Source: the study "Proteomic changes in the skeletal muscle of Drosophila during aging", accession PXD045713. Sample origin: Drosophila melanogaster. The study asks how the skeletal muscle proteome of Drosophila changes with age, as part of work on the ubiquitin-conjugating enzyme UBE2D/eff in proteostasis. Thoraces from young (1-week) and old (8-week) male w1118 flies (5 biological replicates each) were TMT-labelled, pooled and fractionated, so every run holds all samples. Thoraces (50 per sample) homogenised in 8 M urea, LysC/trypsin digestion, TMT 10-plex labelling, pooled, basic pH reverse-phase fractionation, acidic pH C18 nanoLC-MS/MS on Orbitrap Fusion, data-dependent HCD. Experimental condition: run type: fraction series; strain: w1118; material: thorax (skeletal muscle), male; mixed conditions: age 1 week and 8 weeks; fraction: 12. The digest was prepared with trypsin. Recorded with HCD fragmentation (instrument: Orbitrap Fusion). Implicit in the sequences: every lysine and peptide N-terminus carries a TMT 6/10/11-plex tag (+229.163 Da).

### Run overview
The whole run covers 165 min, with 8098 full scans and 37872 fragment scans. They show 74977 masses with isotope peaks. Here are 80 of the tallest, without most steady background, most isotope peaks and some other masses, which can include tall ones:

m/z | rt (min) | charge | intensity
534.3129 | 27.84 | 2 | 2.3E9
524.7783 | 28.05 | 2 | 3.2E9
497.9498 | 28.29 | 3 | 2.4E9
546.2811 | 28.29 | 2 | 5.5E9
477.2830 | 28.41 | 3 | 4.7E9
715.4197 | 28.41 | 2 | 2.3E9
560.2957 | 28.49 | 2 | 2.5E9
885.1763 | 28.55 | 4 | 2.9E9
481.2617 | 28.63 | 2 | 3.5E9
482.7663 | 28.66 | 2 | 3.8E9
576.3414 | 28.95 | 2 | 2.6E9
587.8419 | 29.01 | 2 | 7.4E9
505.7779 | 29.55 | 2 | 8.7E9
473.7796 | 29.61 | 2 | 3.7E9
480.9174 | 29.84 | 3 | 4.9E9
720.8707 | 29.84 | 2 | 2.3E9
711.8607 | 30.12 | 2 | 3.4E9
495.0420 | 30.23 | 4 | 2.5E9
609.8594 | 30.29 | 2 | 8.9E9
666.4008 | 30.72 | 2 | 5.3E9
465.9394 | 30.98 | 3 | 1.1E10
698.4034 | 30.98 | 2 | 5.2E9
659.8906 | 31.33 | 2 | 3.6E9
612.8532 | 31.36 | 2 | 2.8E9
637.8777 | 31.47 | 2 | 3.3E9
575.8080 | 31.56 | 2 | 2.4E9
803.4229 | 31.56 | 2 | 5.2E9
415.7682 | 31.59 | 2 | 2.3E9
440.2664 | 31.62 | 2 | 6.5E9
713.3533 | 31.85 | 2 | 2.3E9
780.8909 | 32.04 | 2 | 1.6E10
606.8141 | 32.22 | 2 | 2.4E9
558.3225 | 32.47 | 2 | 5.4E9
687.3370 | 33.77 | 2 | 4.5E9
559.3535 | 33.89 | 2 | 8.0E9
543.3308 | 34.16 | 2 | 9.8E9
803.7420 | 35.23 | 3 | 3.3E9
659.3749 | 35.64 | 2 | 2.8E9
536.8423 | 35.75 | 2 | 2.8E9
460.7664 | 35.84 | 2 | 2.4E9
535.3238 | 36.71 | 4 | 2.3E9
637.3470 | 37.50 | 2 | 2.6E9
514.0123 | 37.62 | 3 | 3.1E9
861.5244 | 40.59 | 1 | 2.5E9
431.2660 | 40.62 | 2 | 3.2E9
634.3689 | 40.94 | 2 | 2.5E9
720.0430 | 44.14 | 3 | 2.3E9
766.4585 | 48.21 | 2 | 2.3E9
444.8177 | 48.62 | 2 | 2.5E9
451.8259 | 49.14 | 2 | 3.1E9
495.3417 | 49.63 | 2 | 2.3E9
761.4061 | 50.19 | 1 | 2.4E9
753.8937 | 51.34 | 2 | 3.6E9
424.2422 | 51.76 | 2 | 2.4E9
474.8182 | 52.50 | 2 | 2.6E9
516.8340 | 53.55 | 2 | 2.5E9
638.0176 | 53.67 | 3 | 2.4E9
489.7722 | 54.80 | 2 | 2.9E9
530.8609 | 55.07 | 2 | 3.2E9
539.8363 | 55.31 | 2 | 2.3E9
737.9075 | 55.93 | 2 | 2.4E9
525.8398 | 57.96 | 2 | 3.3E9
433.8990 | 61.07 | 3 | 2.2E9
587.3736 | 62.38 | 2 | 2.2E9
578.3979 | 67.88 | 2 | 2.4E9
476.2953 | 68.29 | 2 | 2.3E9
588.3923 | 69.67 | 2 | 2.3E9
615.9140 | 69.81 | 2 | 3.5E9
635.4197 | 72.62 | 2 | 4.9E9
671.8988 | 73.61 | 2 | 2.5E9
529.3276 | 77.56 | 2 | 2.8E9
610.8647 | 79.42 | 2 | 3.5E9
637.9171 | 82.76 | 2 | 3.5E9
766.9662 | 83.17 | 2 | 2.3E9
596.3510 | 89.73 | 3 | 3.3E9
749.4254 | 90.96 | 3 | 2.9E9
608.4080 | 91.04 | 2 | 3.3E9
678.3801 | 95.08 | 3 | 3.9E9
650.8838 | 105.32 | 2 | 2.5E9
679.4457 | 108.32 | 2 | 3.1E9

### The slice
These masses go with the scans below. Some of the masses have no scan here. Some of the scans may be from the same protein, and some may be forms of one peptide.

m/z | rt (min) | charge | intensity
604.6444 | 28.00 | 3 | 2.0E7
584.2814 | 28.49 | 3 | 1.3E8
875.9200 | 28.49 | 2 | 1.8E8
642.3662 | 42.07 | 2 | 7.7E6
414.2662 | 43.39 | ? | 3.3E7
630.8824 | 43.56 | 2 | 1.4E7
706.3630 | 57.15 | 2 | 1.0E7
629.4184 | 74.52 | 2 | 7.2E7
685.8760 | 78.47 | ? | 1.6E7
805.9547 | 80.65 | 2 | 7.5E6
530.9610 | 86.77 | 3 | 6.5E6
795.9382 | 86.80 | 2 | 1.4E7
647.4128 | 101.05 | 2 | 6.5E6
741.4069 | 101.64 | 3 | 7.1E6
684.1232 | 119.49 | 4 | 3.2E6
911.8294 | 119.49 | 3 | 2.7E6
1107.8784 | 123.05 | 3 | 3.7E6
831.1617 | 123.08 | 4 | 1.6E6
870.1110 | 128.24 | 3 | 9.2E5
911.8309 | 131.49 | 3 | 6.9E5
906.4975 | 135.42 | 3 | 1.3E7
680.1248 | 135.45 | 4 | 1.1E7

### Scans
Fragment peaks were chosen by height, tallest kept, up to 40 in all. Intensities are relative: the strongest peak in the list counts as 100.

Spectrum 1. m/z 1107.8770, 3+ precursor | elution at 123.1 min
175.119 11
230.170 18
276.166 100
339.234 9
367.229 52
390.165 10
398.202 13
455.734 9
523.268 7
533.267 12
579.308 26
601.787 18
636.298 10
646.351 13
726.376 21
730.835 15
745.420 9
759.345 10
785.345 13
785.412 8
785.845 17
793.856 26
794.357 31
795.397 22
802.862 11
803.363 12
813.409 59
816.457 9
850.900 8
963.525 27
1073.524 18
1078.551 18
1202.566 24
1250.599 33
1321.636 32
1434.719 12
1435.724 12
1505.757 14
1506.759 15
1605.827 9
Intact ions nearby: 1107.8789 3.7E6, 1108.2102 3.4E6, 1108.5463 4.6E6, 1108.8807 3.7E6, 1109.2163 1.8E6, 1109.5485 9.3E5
Matches: {"HPDFSPYESNGGSIVAIAGDDFAVIAADTR": "very strong"}
Source protein: Proteasome subunit beta type-1 (Prosbeta6, P40304)
Explained peaks: 276.166: y2; 813.409: b5; 367.229: b1; 1250.599: y12; 1321.636: y13; 794.357: b13-H2O 2+ M+1; 963.525: y9; 579.308: b3; 793.856: b13-H2O 2+; 1202.566: b8; 795.397: b5-H2O; 726.376: b4; 601.787: b8 2+; 230.170: intact tag; 1078.551: y10; 1073.524: b7; 730.835: b11 2+; 1506.759: y15 M+1; 1505.757: y15; 398.202: b5-H2O 2+; 646.351: y6; 1435.724: y14 M+1; 803.363: b13 2+ M+1; 533.267: y5; 1434.719: y14; 175.119: y1; 802.862: b13 2+; 390.165: PYE internal; 759.345: b12 2+; 636.298: b9-H2O 2+; 745.420: y7; 816.457: y8; 339.234: a1; 455.734: b6 2+; 785.412: a5

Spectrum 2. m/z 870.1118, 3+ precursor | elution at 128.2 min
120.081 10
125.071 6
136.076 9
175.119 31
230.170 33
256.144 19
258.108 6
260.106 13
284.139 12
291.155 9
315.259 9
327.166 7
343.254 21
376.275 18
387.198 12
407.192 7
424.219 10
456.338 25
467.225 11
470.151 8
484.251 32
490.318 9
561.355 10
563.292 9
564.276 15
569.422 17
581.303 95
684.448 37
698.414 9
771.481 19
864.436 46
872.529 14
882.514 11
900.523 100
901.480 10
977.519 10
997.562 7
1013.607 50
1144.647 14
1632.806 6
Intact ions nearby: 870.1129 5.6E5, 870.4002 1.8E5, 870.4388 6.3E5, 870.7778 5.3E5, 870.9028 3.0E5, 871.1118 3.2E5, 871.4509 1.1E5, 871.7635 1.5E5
Matches: {"IIIDSEIMQEDDLPWPPPDR": "very strong"}
Source protein: Protein mago nashi (mago, P49028)
Explained peaks: 900.523: b6; 581.303: y5; 1013.607: b7; 864.436: y7; 684.448: b4; 230.170: intact tag; 484.251: y4; 175.119: y1; 456.338: b2; 343.254: b1; 771.481: b5; 256.144: PW-CO internal; 569.422: b3; 564.276: y5-NH3; 1144.647: b8; 872.529: a6; 260.106: MQ internal; 387.198: y3; 284.139: PW internal; 467.225: y4-NH3; 882.514: b6-H2O; 977.519: y8; 291.155: y5 2+; 563.292: y5-H2O; 315.259: a1; 407.192: PPPD internal; 258.108: QE internal

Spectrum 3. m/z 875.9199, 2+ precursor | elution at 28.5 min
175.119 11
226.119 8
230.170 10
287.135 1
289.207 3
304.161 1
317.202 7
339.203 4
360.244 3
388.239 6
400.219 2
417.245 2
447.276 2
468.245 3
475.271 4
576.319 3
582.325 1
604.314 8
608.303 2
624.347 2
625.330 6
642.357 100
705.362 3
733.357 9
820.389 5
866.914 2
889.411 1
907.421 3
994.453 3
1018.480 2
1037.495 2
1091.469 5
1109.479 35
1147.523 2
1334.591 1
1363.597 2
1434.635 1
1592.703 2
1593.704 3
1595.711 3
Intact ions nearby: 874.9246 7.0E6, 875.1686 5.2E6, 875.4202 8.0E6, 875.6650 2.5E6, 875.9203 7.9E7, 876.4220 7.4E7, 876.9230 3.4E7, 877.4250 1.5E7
Matches: {"SASEESSSDPQLER": "very strong"}
Source protein: Dynamin (shi, P27619)
Explained peaks: 642.357: y5; 1109.479: b9; 175.119: y1; 230.170: intact tag; 733.357: b5; 226.119: PQ internal; 604.314: b4; 317.202: b1; 625.330: y5-NH3; 388.239: b2; 1091.469: b9-H2O; 820.389: b6; 475.271: b3; 339.203: PQL internal; 576.319: a4; 360.244: a2; 705.362: a5; 289.207: a1; 907.421: b7; 468.245: PQLE internal; 994.453: b8; 1018.480: y9; 400.219: y3-NH3; 866.914: prec-H2O 2+; 624.347: y5-H2O; 417.245: y3; 1147.523: y10; 1363.597: y12; 447.276: a3; 304.161: y2; 1434.635: y13; 1334.591: b11; 287.135: y2-NH3; 889.411: b7-H2O

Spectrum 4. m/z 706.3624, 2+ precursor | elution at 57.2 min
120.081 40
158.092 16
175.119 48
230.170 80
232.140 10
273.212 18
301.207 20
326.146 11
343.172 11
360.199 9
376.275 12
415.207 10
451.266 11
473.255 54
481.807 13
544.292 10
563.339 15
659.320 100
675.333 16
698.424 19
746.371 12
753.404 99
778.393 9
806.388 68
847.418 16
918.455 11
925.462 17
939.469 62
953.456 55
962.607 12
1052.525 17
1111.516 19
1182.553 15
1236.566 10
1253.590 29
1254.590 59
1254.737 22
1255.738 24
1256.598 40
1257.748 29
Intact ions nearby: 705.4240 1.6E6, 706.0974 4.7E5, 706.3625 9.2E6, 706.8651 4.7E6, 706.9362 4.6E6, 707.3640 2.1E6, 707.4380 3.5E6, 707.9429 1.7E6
Matches: {"AGDADFFVQGR": "very strong"}
Source protein: IP12247p (CT41369, Q9VX70)
Explained peaks: 659.320: b5; 753.404: y6; 230.170: intact tag; 806.388: b6; 939.469: y8; 953.456: b7; 473.255: b3; 175.119: y1; 120.081: imm F; 301.207: b1; 1111.516: y10; 273.212: a1; 925.462: a7; 1052.525: b8; 158.092: y1-NH3; 343.172: y3-NH3; 232.140: y2; 544.292: b4; 360.199: y3; 778.393: a6

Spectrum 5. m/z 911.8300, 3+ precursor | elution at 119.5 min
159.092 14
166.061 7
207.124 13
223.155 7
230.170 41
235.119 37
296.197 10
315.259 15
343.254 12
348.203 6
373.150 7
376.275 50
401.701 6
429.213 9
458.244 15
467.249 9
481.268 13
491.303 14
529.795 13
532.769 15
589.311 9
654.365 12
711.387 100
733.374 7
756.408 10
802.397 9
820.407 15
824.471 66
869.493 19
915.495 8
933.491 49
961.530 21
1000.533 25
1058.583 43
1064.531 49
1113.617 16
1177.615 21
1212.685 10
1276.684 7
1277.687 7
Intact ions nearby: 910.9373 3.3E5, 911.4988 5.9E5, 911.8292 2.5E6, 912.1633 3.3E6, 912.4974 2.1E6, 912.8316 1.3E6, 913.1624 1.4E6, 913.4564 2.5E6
Matches: {"IM[+15.9949]NESLMLVTALNPHIGYDK": "very strong"}
Source protein: fumarate hydratase (Fum1, Q8SXM1)
Explained peaks: 711.387: y4; 824.471: y5; 376.275: y1; 933.491: b6; 1064.531: b7; 1058.583: y7; 230.170: intact tag; 235.119: PH internal; 1000.533: b7-CH4SO; 961.530: y6; 1177.615: b8; 869.493: b6-CH4SO; 1113.617: b8-CH4SO; 820.407: b5; 315.259: a1; 491.303: y2; 529.795: y7 2+; 481.268: y6 2+; 207.124: PH-CO internal; 654.365: y3; 343.254: b1; 756.408: b5-CH4SO; 1212.685: b9-CH4SO; 802.397: b5-H2O; 1277.687: b9 M+1; 1276.684: b9; 733.374: b4; 348.203: PHI internal

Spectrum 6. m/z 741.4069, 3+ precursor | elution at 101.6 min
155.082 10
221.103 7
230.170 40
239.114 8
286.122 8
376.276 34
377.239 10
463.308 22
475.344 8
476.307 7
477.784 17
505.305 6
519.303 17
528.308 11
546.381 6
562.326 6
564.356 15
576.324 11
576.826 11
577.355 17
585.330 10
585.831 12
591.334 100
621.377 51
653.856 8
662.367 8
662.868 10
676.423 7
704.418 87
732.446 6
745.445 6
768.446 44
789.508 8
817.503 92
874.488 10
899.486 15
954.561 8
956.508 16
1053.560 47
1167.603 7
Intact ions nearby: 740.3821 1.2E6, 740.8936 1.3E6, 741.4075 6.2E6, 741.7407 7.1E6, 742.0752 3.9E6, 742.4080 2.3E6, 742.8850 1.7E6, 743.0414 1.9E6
Matches: {"FVDIIHTNPGMFGTSK": "very strong"}
Source protein: IP12247p (CT41369, Q9VX70)
Explained peaks: 591.334: b3; 817.503: b5; 704.418: b4; 621.377: y4; 1053.560: y8; 768.446: y5; 230.170: intact tag; 376.276: y1; 463.308: y2; 519.303: b7-H2O 2+; 477.784: b6 2+; 956.508: y7; 564.356: y3; 899.486: y6; 585.831: b8 2+ M+1; 528.308: b7 2+; 576.826: b8-H2O 2+ M+1; 576.324: b8-H2O 2+; 377.239: b1; 662.868: b10 2+ M+1; 585.330: b8 2+; 155.082: PG internal; 662.367: b10 2+; 789.508: a5; 239.114: HT internal; 653.856: b10-NH3 2+; 954.561: b6; 286.122: PGM internal; 221.103: HT-H2O internal; 676.423: a4; 476.307: b2; 1167.603: y9

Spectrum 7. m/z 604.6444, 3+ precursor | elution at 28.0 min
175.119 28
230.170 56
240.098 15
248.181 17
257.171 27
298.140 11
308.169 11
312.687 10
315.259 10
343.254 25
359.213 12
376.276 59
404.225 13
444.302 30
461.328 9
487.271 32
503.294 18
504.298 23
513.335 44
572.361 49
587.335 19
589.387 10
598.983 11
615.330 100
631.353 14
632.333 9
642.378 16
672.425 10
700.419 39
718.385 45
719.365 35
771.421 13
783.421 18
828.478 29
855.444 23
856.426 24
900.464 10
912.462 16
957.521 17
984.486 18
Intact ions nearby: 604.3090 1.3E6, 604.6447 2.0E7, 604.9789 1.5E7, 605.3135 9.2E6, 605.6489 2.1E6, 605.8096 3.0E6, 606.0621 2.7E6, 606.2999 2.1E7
Matches: {"EQQPAEEEEHK": "very strong"}
Source protein: Acinus, isoform A (Acn, Q9VJ12)
Explained peaks: 615.330: b3; 376.276: y1; 230.170: intact tag; 513.335: y2; 487.271: b2; 257.171: y2 2+; 587.335: a3; 783.421: b5; 642.378: y3; 912.462: b6; 771.421: y4; 359.213: b1; 298.140: PAE internal; 312.687: y3-H2O 2+; 900.464: y5

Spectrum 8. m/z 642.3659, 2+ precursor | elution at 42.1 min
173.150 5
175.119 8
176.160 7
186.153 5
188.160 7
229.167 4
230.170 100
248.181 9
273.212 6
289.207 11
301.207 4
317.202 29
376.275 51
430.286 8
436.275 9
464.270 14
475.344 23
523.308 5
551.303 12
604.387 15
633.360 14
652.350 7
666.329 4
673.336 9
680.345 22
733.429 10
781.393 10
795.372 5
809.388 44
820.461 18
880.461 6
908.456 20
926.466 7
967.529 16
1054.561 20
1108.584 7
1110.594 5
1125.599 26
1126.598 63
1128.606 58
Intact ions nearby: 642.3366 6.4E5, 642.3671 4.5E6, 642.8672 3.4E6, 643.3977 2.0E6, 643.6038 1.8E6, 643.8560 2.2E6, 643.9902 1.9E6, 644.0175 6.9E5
Matches: {"SFSEEVK": "very strong"}
Source protein: Pre-mRNA-splicing regulator female-lethal(2)D (fl(2)d, Q9Y091)
Explained peaks: 230.170: intact tag; 376.275: y1; 809.388: b5; 317.202: b1; 475.344: y2; 680.345: b4; 908.456: b6; 820.461: y5; 967.529: y6; 604.387: y3; 464.270: b2; 633.360: prec-H2O 2+; 551.303: b3; 289.207: a1; 781.393: a5; 733.429: y4; 436.275: a2; 652.350: a4; 880.461: a6; 523.308: a3

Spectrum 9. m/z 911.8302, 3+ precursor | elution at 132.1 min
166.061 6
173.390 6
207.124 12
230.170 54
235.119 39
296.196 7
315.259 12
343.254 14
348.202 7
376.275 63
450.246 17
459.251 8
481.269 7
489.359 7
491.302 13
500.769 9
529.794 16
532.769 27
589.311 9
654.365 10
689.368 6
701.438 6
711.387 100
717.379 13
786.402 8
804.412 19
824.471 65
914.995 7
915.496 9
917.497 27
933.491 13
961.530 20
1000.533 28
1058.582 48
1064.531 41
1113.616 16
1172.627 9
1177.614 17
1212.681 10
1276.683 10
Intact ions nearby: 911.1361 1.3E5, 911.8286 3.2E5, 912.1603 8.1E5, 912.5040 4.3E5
The same precursor as scan 5, but 13 min later. A modification may sit on another residue here, which would move the fragments between the two sites. Recurring here: that scan's y2, y3, y4, y5, y6, y6 2+, y7 and y7 2+.
Matches: {"IMNESLM[+15.9949]LVTALNPHIGYDK": "very strong"}
Source protein: fumarate hydratase (Fum1, Q8SXM1)
Explained peaks: 711.387: y4; 824.471: y5; 376.275: y1; 230.170: intact tag; 1058.582: y7; 1064.531: b7; 235.119: PH internal; 1000.533: y16-NH3 2+; 917.497: b6; 961.530: y6; 804.412: b5; 1177.614: b8; 1113.616: b8-CH4SO; 529.794: y7 2+; 343.254: b1; 491.302: y2; 717.379: b4; 315.259: a1; 207.124: PH-CO internal; 1212.681: b9-CH4SO; 654.365: y3; 1276.683: b9; 1172.627: y8; 786.402: b5-H2O; 348.202: PHI internal; 481.269: y6 2+

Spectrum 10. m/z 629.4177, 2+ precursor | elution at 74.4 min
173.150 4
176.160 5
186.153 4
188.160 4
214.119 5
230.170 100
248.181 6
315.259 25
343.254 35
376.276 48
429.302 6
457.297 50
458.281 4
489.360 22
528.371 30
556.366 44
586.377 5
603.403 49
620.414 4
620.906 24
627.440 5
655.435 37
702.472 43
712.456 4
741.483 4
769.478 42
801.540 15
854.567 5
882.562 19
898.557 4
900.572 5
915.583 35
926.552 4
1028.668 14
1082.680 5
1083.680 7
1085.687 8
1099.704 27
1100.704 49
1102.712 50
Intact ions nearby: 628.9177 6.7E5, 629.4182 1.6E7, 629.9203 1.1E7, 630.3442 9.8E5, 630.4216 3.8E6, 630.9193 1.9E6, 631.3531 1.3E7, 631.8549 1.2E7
Matches: {"LNVVNIK": "very strong"}
Source protein: Transmembrane GTPase Marf (Marf, Q7YU24)
Explained peaks: 230.170: intact tag; 457.297: b2; 603.403: y3; 376.276: y1; 556.366: b3; 702.472: y4; 769.478: b5; 655.435: b4; 915.583: y6; 343.254: b1; 528.371: a3; 315.259: a1; 620.906: prec-NH3 2+; 489.360: y2; 882.562: b6; 801.540: y5; 429.302: a2; 214.119: NV internal; 586.377: y3-NH3; 627.440: a4; 854.567: a6; 898.557: y6-NH3; 620.414: prec-H2O 2+; 741.483: a5

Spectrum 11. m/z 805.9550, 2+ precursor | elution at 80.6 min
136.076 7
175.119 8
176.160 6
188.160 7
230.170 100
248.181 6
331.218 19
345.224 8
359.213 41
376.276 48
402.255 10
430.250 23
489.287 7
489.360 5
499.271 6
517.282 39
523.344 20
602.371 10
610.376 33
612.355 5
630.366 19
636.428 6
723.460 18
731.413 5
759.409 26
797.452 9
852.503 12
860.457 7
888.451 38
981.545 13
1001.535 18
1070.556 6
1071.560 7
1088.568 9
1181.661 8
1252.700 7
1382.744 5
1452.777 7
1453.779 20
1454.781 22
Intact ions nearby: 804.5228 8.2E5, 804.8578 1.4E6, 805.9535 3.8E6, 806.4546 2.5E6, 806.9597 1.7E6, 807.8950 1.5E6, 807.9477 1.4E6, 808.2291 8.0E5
Matches: {"EASIEELSFK": "very strong"}
Source protein: Huntingtin interacting protein 1 (Hip1, Q8MQJ8)
Explained peaks: 230.170: intact tag; 376.276: y1; 359.213: b1; 517.282: b3; 888.451: b6; 610.376: y3; 759.409: b5; 430.250: b2; 523.344: y2; 630.366: b4; 331.218: a1; 723.460: y4; 1001.535: b7; 981.545: y6; 852.503: y5; 402.255: a2; 602.371: a4; 1088.568: b8; 1181.661: y8; 489.287: a3; 1252.700: y9; 860.457: a6; 1071.560: b8-H2O M+1; 1070.556: b8-H2O; 499.271: b3-H2O; 731.413: a5; 612.355: b4-H2O

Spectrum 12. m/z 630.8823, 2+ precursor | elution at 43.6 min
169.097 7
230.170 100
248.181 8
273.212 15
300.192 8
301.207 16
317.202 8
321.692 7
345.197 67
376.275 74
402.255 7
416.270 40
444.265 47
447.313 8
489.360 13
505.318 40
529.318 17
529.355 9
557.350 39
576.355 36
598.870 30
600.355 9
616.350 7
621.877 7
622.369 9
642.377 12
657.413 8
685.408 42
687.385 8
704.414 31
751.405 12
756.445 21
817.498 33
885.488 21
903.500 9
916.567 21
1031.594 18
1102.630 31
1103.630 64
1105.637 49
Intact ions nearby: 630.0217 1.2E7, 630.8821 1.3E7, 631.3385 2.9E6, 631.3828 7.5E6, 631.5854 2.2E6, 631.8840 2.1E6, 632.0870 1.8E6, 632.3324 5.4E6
Matches: {"DVLQAEK": "strong"}
Source protein: Myosin heavy chain-like, isoform B (Mhcl, Q8INC3)
Explained peaks: 230.170: intact tag; 376.275: y1; 345.197: b1; 444.265: b2; 685.408: b4; 505.318: y2; 416.270: a2; 557.350: b3; 576.355: y3; 817.498: y5; 704.414: y4; 916.567: y6; 885.488: b6; 756.445: b5; 529.355: a3; 622.369: prec-NH3 2+; 687.385: y4-NH3; 657.413: a4; 317.202: a1; 621.877: prec-H2O 2+

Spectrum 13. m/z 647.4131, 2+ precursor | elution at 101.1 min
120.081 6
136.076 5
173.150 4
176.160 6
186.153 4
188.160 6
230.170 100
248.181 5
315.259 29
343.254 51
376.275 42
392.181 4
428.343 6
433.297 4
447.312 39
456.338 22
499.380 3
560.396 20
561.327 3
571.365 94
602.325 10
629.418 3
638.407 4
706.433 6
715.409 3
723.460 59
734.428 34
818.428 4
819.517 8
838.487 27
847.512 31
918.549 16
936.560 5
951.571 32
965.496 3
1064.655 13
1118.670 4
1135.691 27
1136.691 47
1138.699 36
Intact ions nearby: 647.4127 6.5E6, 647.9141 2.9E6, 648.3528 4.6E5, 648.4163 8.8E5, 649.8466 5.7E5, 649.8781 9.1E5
Matches: {"LLDYLAK": "very strong"}
Source protein: HEAT repeat-containing protein 1 homolog (Heatr1, Q9VM75)
Explained peaks: 230.170: intact tag; 571.365: b3; 723.460: y4; 343.254: b1; 376.275: y1; 447.312: y2; 734.428: b4; 951.571: y6; 847.512: b5; 315.259: a1; 838.487: y5; 456.338: b2; 560.396: y3; 918.549: b6; 819.517: a5; 706.433: y4-NH3; 428.343: a2; 136.076: imm Y; 638.407: prec-H2O 2+; 392.181: LDY internal

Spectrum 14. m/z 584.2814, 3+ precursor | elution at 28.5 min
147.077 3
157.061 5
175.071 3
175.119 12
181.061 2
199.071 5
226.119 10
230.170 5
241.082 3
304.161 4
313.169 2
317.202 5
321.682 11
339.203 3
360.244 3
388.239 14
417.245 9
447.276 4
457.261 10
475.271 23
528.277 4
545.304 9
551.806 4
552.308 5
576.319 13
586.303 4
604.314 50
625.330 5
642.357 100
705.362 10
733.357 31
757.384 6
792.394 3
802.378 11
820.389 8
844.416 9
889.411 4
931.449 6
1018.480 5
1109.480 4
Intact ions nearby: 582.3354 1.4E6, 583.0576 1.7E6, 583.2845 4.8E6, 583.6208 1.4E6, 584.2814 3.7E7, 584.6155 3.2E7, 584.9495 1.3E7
Same neutral mass as scan 3, at another charge and at about the same time. The peaks in common include scan 3's b5, b6, b9, y1, y2, y3, y5 and y9.
Matches: {"SASEESSSDPQLER": "very strong"}
Source protein: Dynamin (shi, P27619)
Explained peaks: 642.357: y5; 604.314: b4; 733.357: b5; 475.271: b3; 388.239: b2; 576.319: a4; 175.119: y1; 802.378: b6-H2O; 321.682: y5 2+; 457.261: b3-H2O; 226.119: PQ internal; 705.362: a5; 545.304: y4; 844.416: y7; 417.245: y3; 820.389: b6; 931.449: y8; 757.384: y6; 317.202: b1; 1018.480: y9; 230.170: intact tag; 157.061: SS-H2O internal; 625.330: y5-NH3; 304.161: y2; 586.303: b4-H2O; 1109.480: b9; 889.411: b7-H2O; 528.277: y4-NH3; 447.276: a3; 175.071: SS internal; 360.244: a2; 339.203: PQL internal; 792.394: a6; 147.077: SS-CO internal; 313.169: y5-NH3 2+

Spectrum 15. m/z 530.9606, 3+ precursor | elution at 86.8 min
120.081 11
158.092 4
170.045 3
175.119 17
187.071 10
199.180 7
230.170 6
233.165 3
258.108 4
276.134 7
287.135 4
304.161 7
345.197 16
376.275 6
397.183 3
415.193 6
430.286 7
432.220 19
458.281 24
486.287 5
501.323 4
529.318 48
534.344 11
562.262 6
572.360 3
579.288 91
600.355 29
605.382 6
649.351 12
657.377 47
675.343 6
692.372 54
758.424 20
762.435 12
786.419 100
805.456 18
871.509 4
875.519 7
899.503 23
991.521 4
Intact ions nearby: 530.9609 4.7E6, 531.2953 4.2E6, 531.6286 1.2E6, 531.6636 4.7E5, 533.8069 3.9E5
Matches: {"DIAAGELIFQER": "very strong"}
Source protein: SET domain-containing protein SmydA-8, isoform A (SmydA-8, O46040)
Explained peaks: 786.419: b6; 579.288: y4; 692.372: y5; 529.318: b3; 657.377: b5; 600.355: b4; 458.281: b2; 899.503: b7; 758.424: a6; 432.220: y3; 805.456: y6; 175.119: y1; 345.197: b1; 120.081: imm F; 187.071: GE internal; 430.286: a2; 276.134: FQ internal; 304.161: y2; 230.170: intact tag; 415.193: y3-NH3; 562.262: y4-NH3; 675.343: y5-NH3; 287.135: y2-NH3; 991.521: y8; 258.108: QE internal; 871.509: a7; 158.092: y1-NH3; 501.323: a3; 572.360: a4

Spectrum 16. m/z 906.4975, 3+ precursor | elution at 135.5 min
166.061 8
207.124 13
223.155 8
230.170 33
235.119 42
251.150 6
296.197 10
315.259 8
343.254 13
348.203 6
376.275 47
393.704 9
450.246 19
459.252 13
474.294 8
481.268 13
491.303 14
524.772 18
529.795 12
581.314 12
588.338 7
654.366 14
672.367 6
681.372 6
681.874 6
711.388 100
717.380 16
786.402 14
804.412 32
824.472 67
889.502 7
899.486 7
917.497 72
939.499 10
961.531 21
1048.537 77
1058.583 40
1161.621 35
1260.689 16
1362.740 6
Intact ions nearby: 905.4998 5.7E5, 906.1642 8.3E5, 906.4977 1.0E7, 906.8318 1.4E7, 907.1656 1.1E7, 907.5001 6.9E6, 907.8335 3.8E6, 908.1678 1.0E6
Relative to scan 5, the neutral mass is about 16.00 Da lighter. The peaks in common include scan 5's y2, y3, y4, y5, y6, y6 2+, y7 and y7 2+. Shifted by that mass: scan 5's b4 to 717.380, b5 to 804.412, b6 to 917.497, b7 to 1048.537, b8 to 1161.621.
Matches: {"IMNESLMLVTALNPHIGYDK": "very strong"}
Source protein: fumarate hydratase (Fum1, Q8SXM1)
Explained peaks: 711.388: y4; 1048.537: b7; 917.497: b6; 824.472: y5; 376.275: y1; 235.119: PH internal; 1058.583: y7; 1161.621: b8; 230.170: intact tag; 804.412: b5; 961.531: y6; 717.380: b4; 1260.689: b9; 786.402: b5-H2O; 491.303: y2; 654.366: y3; 207.124: PH-CO internal; 481.268: y6 2+; 343.254: b1; 529.795: y7 2+; 315.259: a1; 474.294: b2; 223.155: HI-CO internal; 899.486: b6-H2O; 588.338: b3; 889.502: a6; 251.150: HI internal; 348.203: PHI internal

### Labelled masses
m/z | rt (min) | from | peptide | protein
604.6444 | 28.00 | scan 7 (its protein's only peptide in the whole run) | EQQPAEEEEHK | Acn (rests on one peptide)
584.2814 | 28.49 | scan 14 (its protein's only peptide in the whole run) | SASEESSSDPQLER | shi (rests on one peptide)
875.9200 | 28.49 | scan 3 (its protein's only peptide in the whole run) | SASEESSSDPQLER | shi (rests on one peptide)
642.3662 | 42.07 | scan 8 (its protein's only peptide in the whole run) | SFSEEVK | fl(2)d (rests on one peptide)
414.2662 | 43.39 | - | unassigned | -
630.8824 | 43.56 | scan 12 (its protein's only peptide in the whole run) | DVLQAEK | Mhcl (rests on one peptide)
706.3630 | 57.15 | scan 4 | AGDADFFVQGR | IP12247p (Q9VX70)
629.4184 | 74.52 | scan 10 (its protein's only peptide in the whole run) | LNVVNIK | Marf (rests on one peptide)
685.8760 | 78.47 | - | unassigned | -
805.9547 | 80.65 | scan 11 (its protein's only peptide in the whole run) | EASIEELSFK | Hip1 (rests on one peptide)
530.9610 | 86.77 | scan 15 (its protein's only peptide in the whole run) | DIAAGELIFQER | SmydA-8 (rests on one peptide)
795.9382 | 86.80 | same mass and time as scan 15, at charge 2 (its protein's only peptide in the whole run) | DIAAGELIFQER | SmydA-8 (rests on one peptide)
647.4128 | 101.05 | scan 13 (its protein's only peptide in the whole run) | LLDYLAK | Heatr1 (rests on one peptide)
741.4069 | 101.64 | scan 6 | FVDIIHTNPGMFGTSK | IP12247p (Q9VX70)
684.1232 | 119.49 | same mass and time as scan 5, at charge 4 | IM[+15.9949]NESLMLVTALNPHIGYDK | Fum1
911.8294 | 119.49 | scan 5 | IM[+15.9949]NESLMLVTALNPHIGYDK | Fum1
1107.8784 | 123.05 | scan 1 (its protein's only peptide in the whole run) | HPDFSPYESNGGSIVAIAGDDFAVIAADTR | Prosbeta6 (rests on one peptide)
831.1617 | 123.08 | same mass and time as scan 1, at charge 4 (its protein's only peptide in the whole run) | HPDFSPYESNGGSIVAIAGDDFAVIAADTR | Prosbeta6 (rests on one peptide)
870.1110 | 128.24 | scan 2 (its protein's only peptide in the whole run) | IIIDSEIMQEDDLPWPPPDR | mago (rests on one peptide)
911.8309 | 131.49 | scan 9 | IMNESLM[+15.9949]LVTALNPHIGYDK | Fum1
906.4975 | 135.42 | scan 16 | IMNESLMLVTALNPHIGYDK | Fum1
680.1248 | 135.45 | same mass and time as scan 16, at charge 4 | IMNESLMLVTALNPHIGYDK | Fum1

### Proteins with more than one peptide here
- Scans 4 and 6: 2 peptides of IP12247p (CT41369, Q9VX70). These scans cover residues 338-353 and 355-365 of its 468 residues.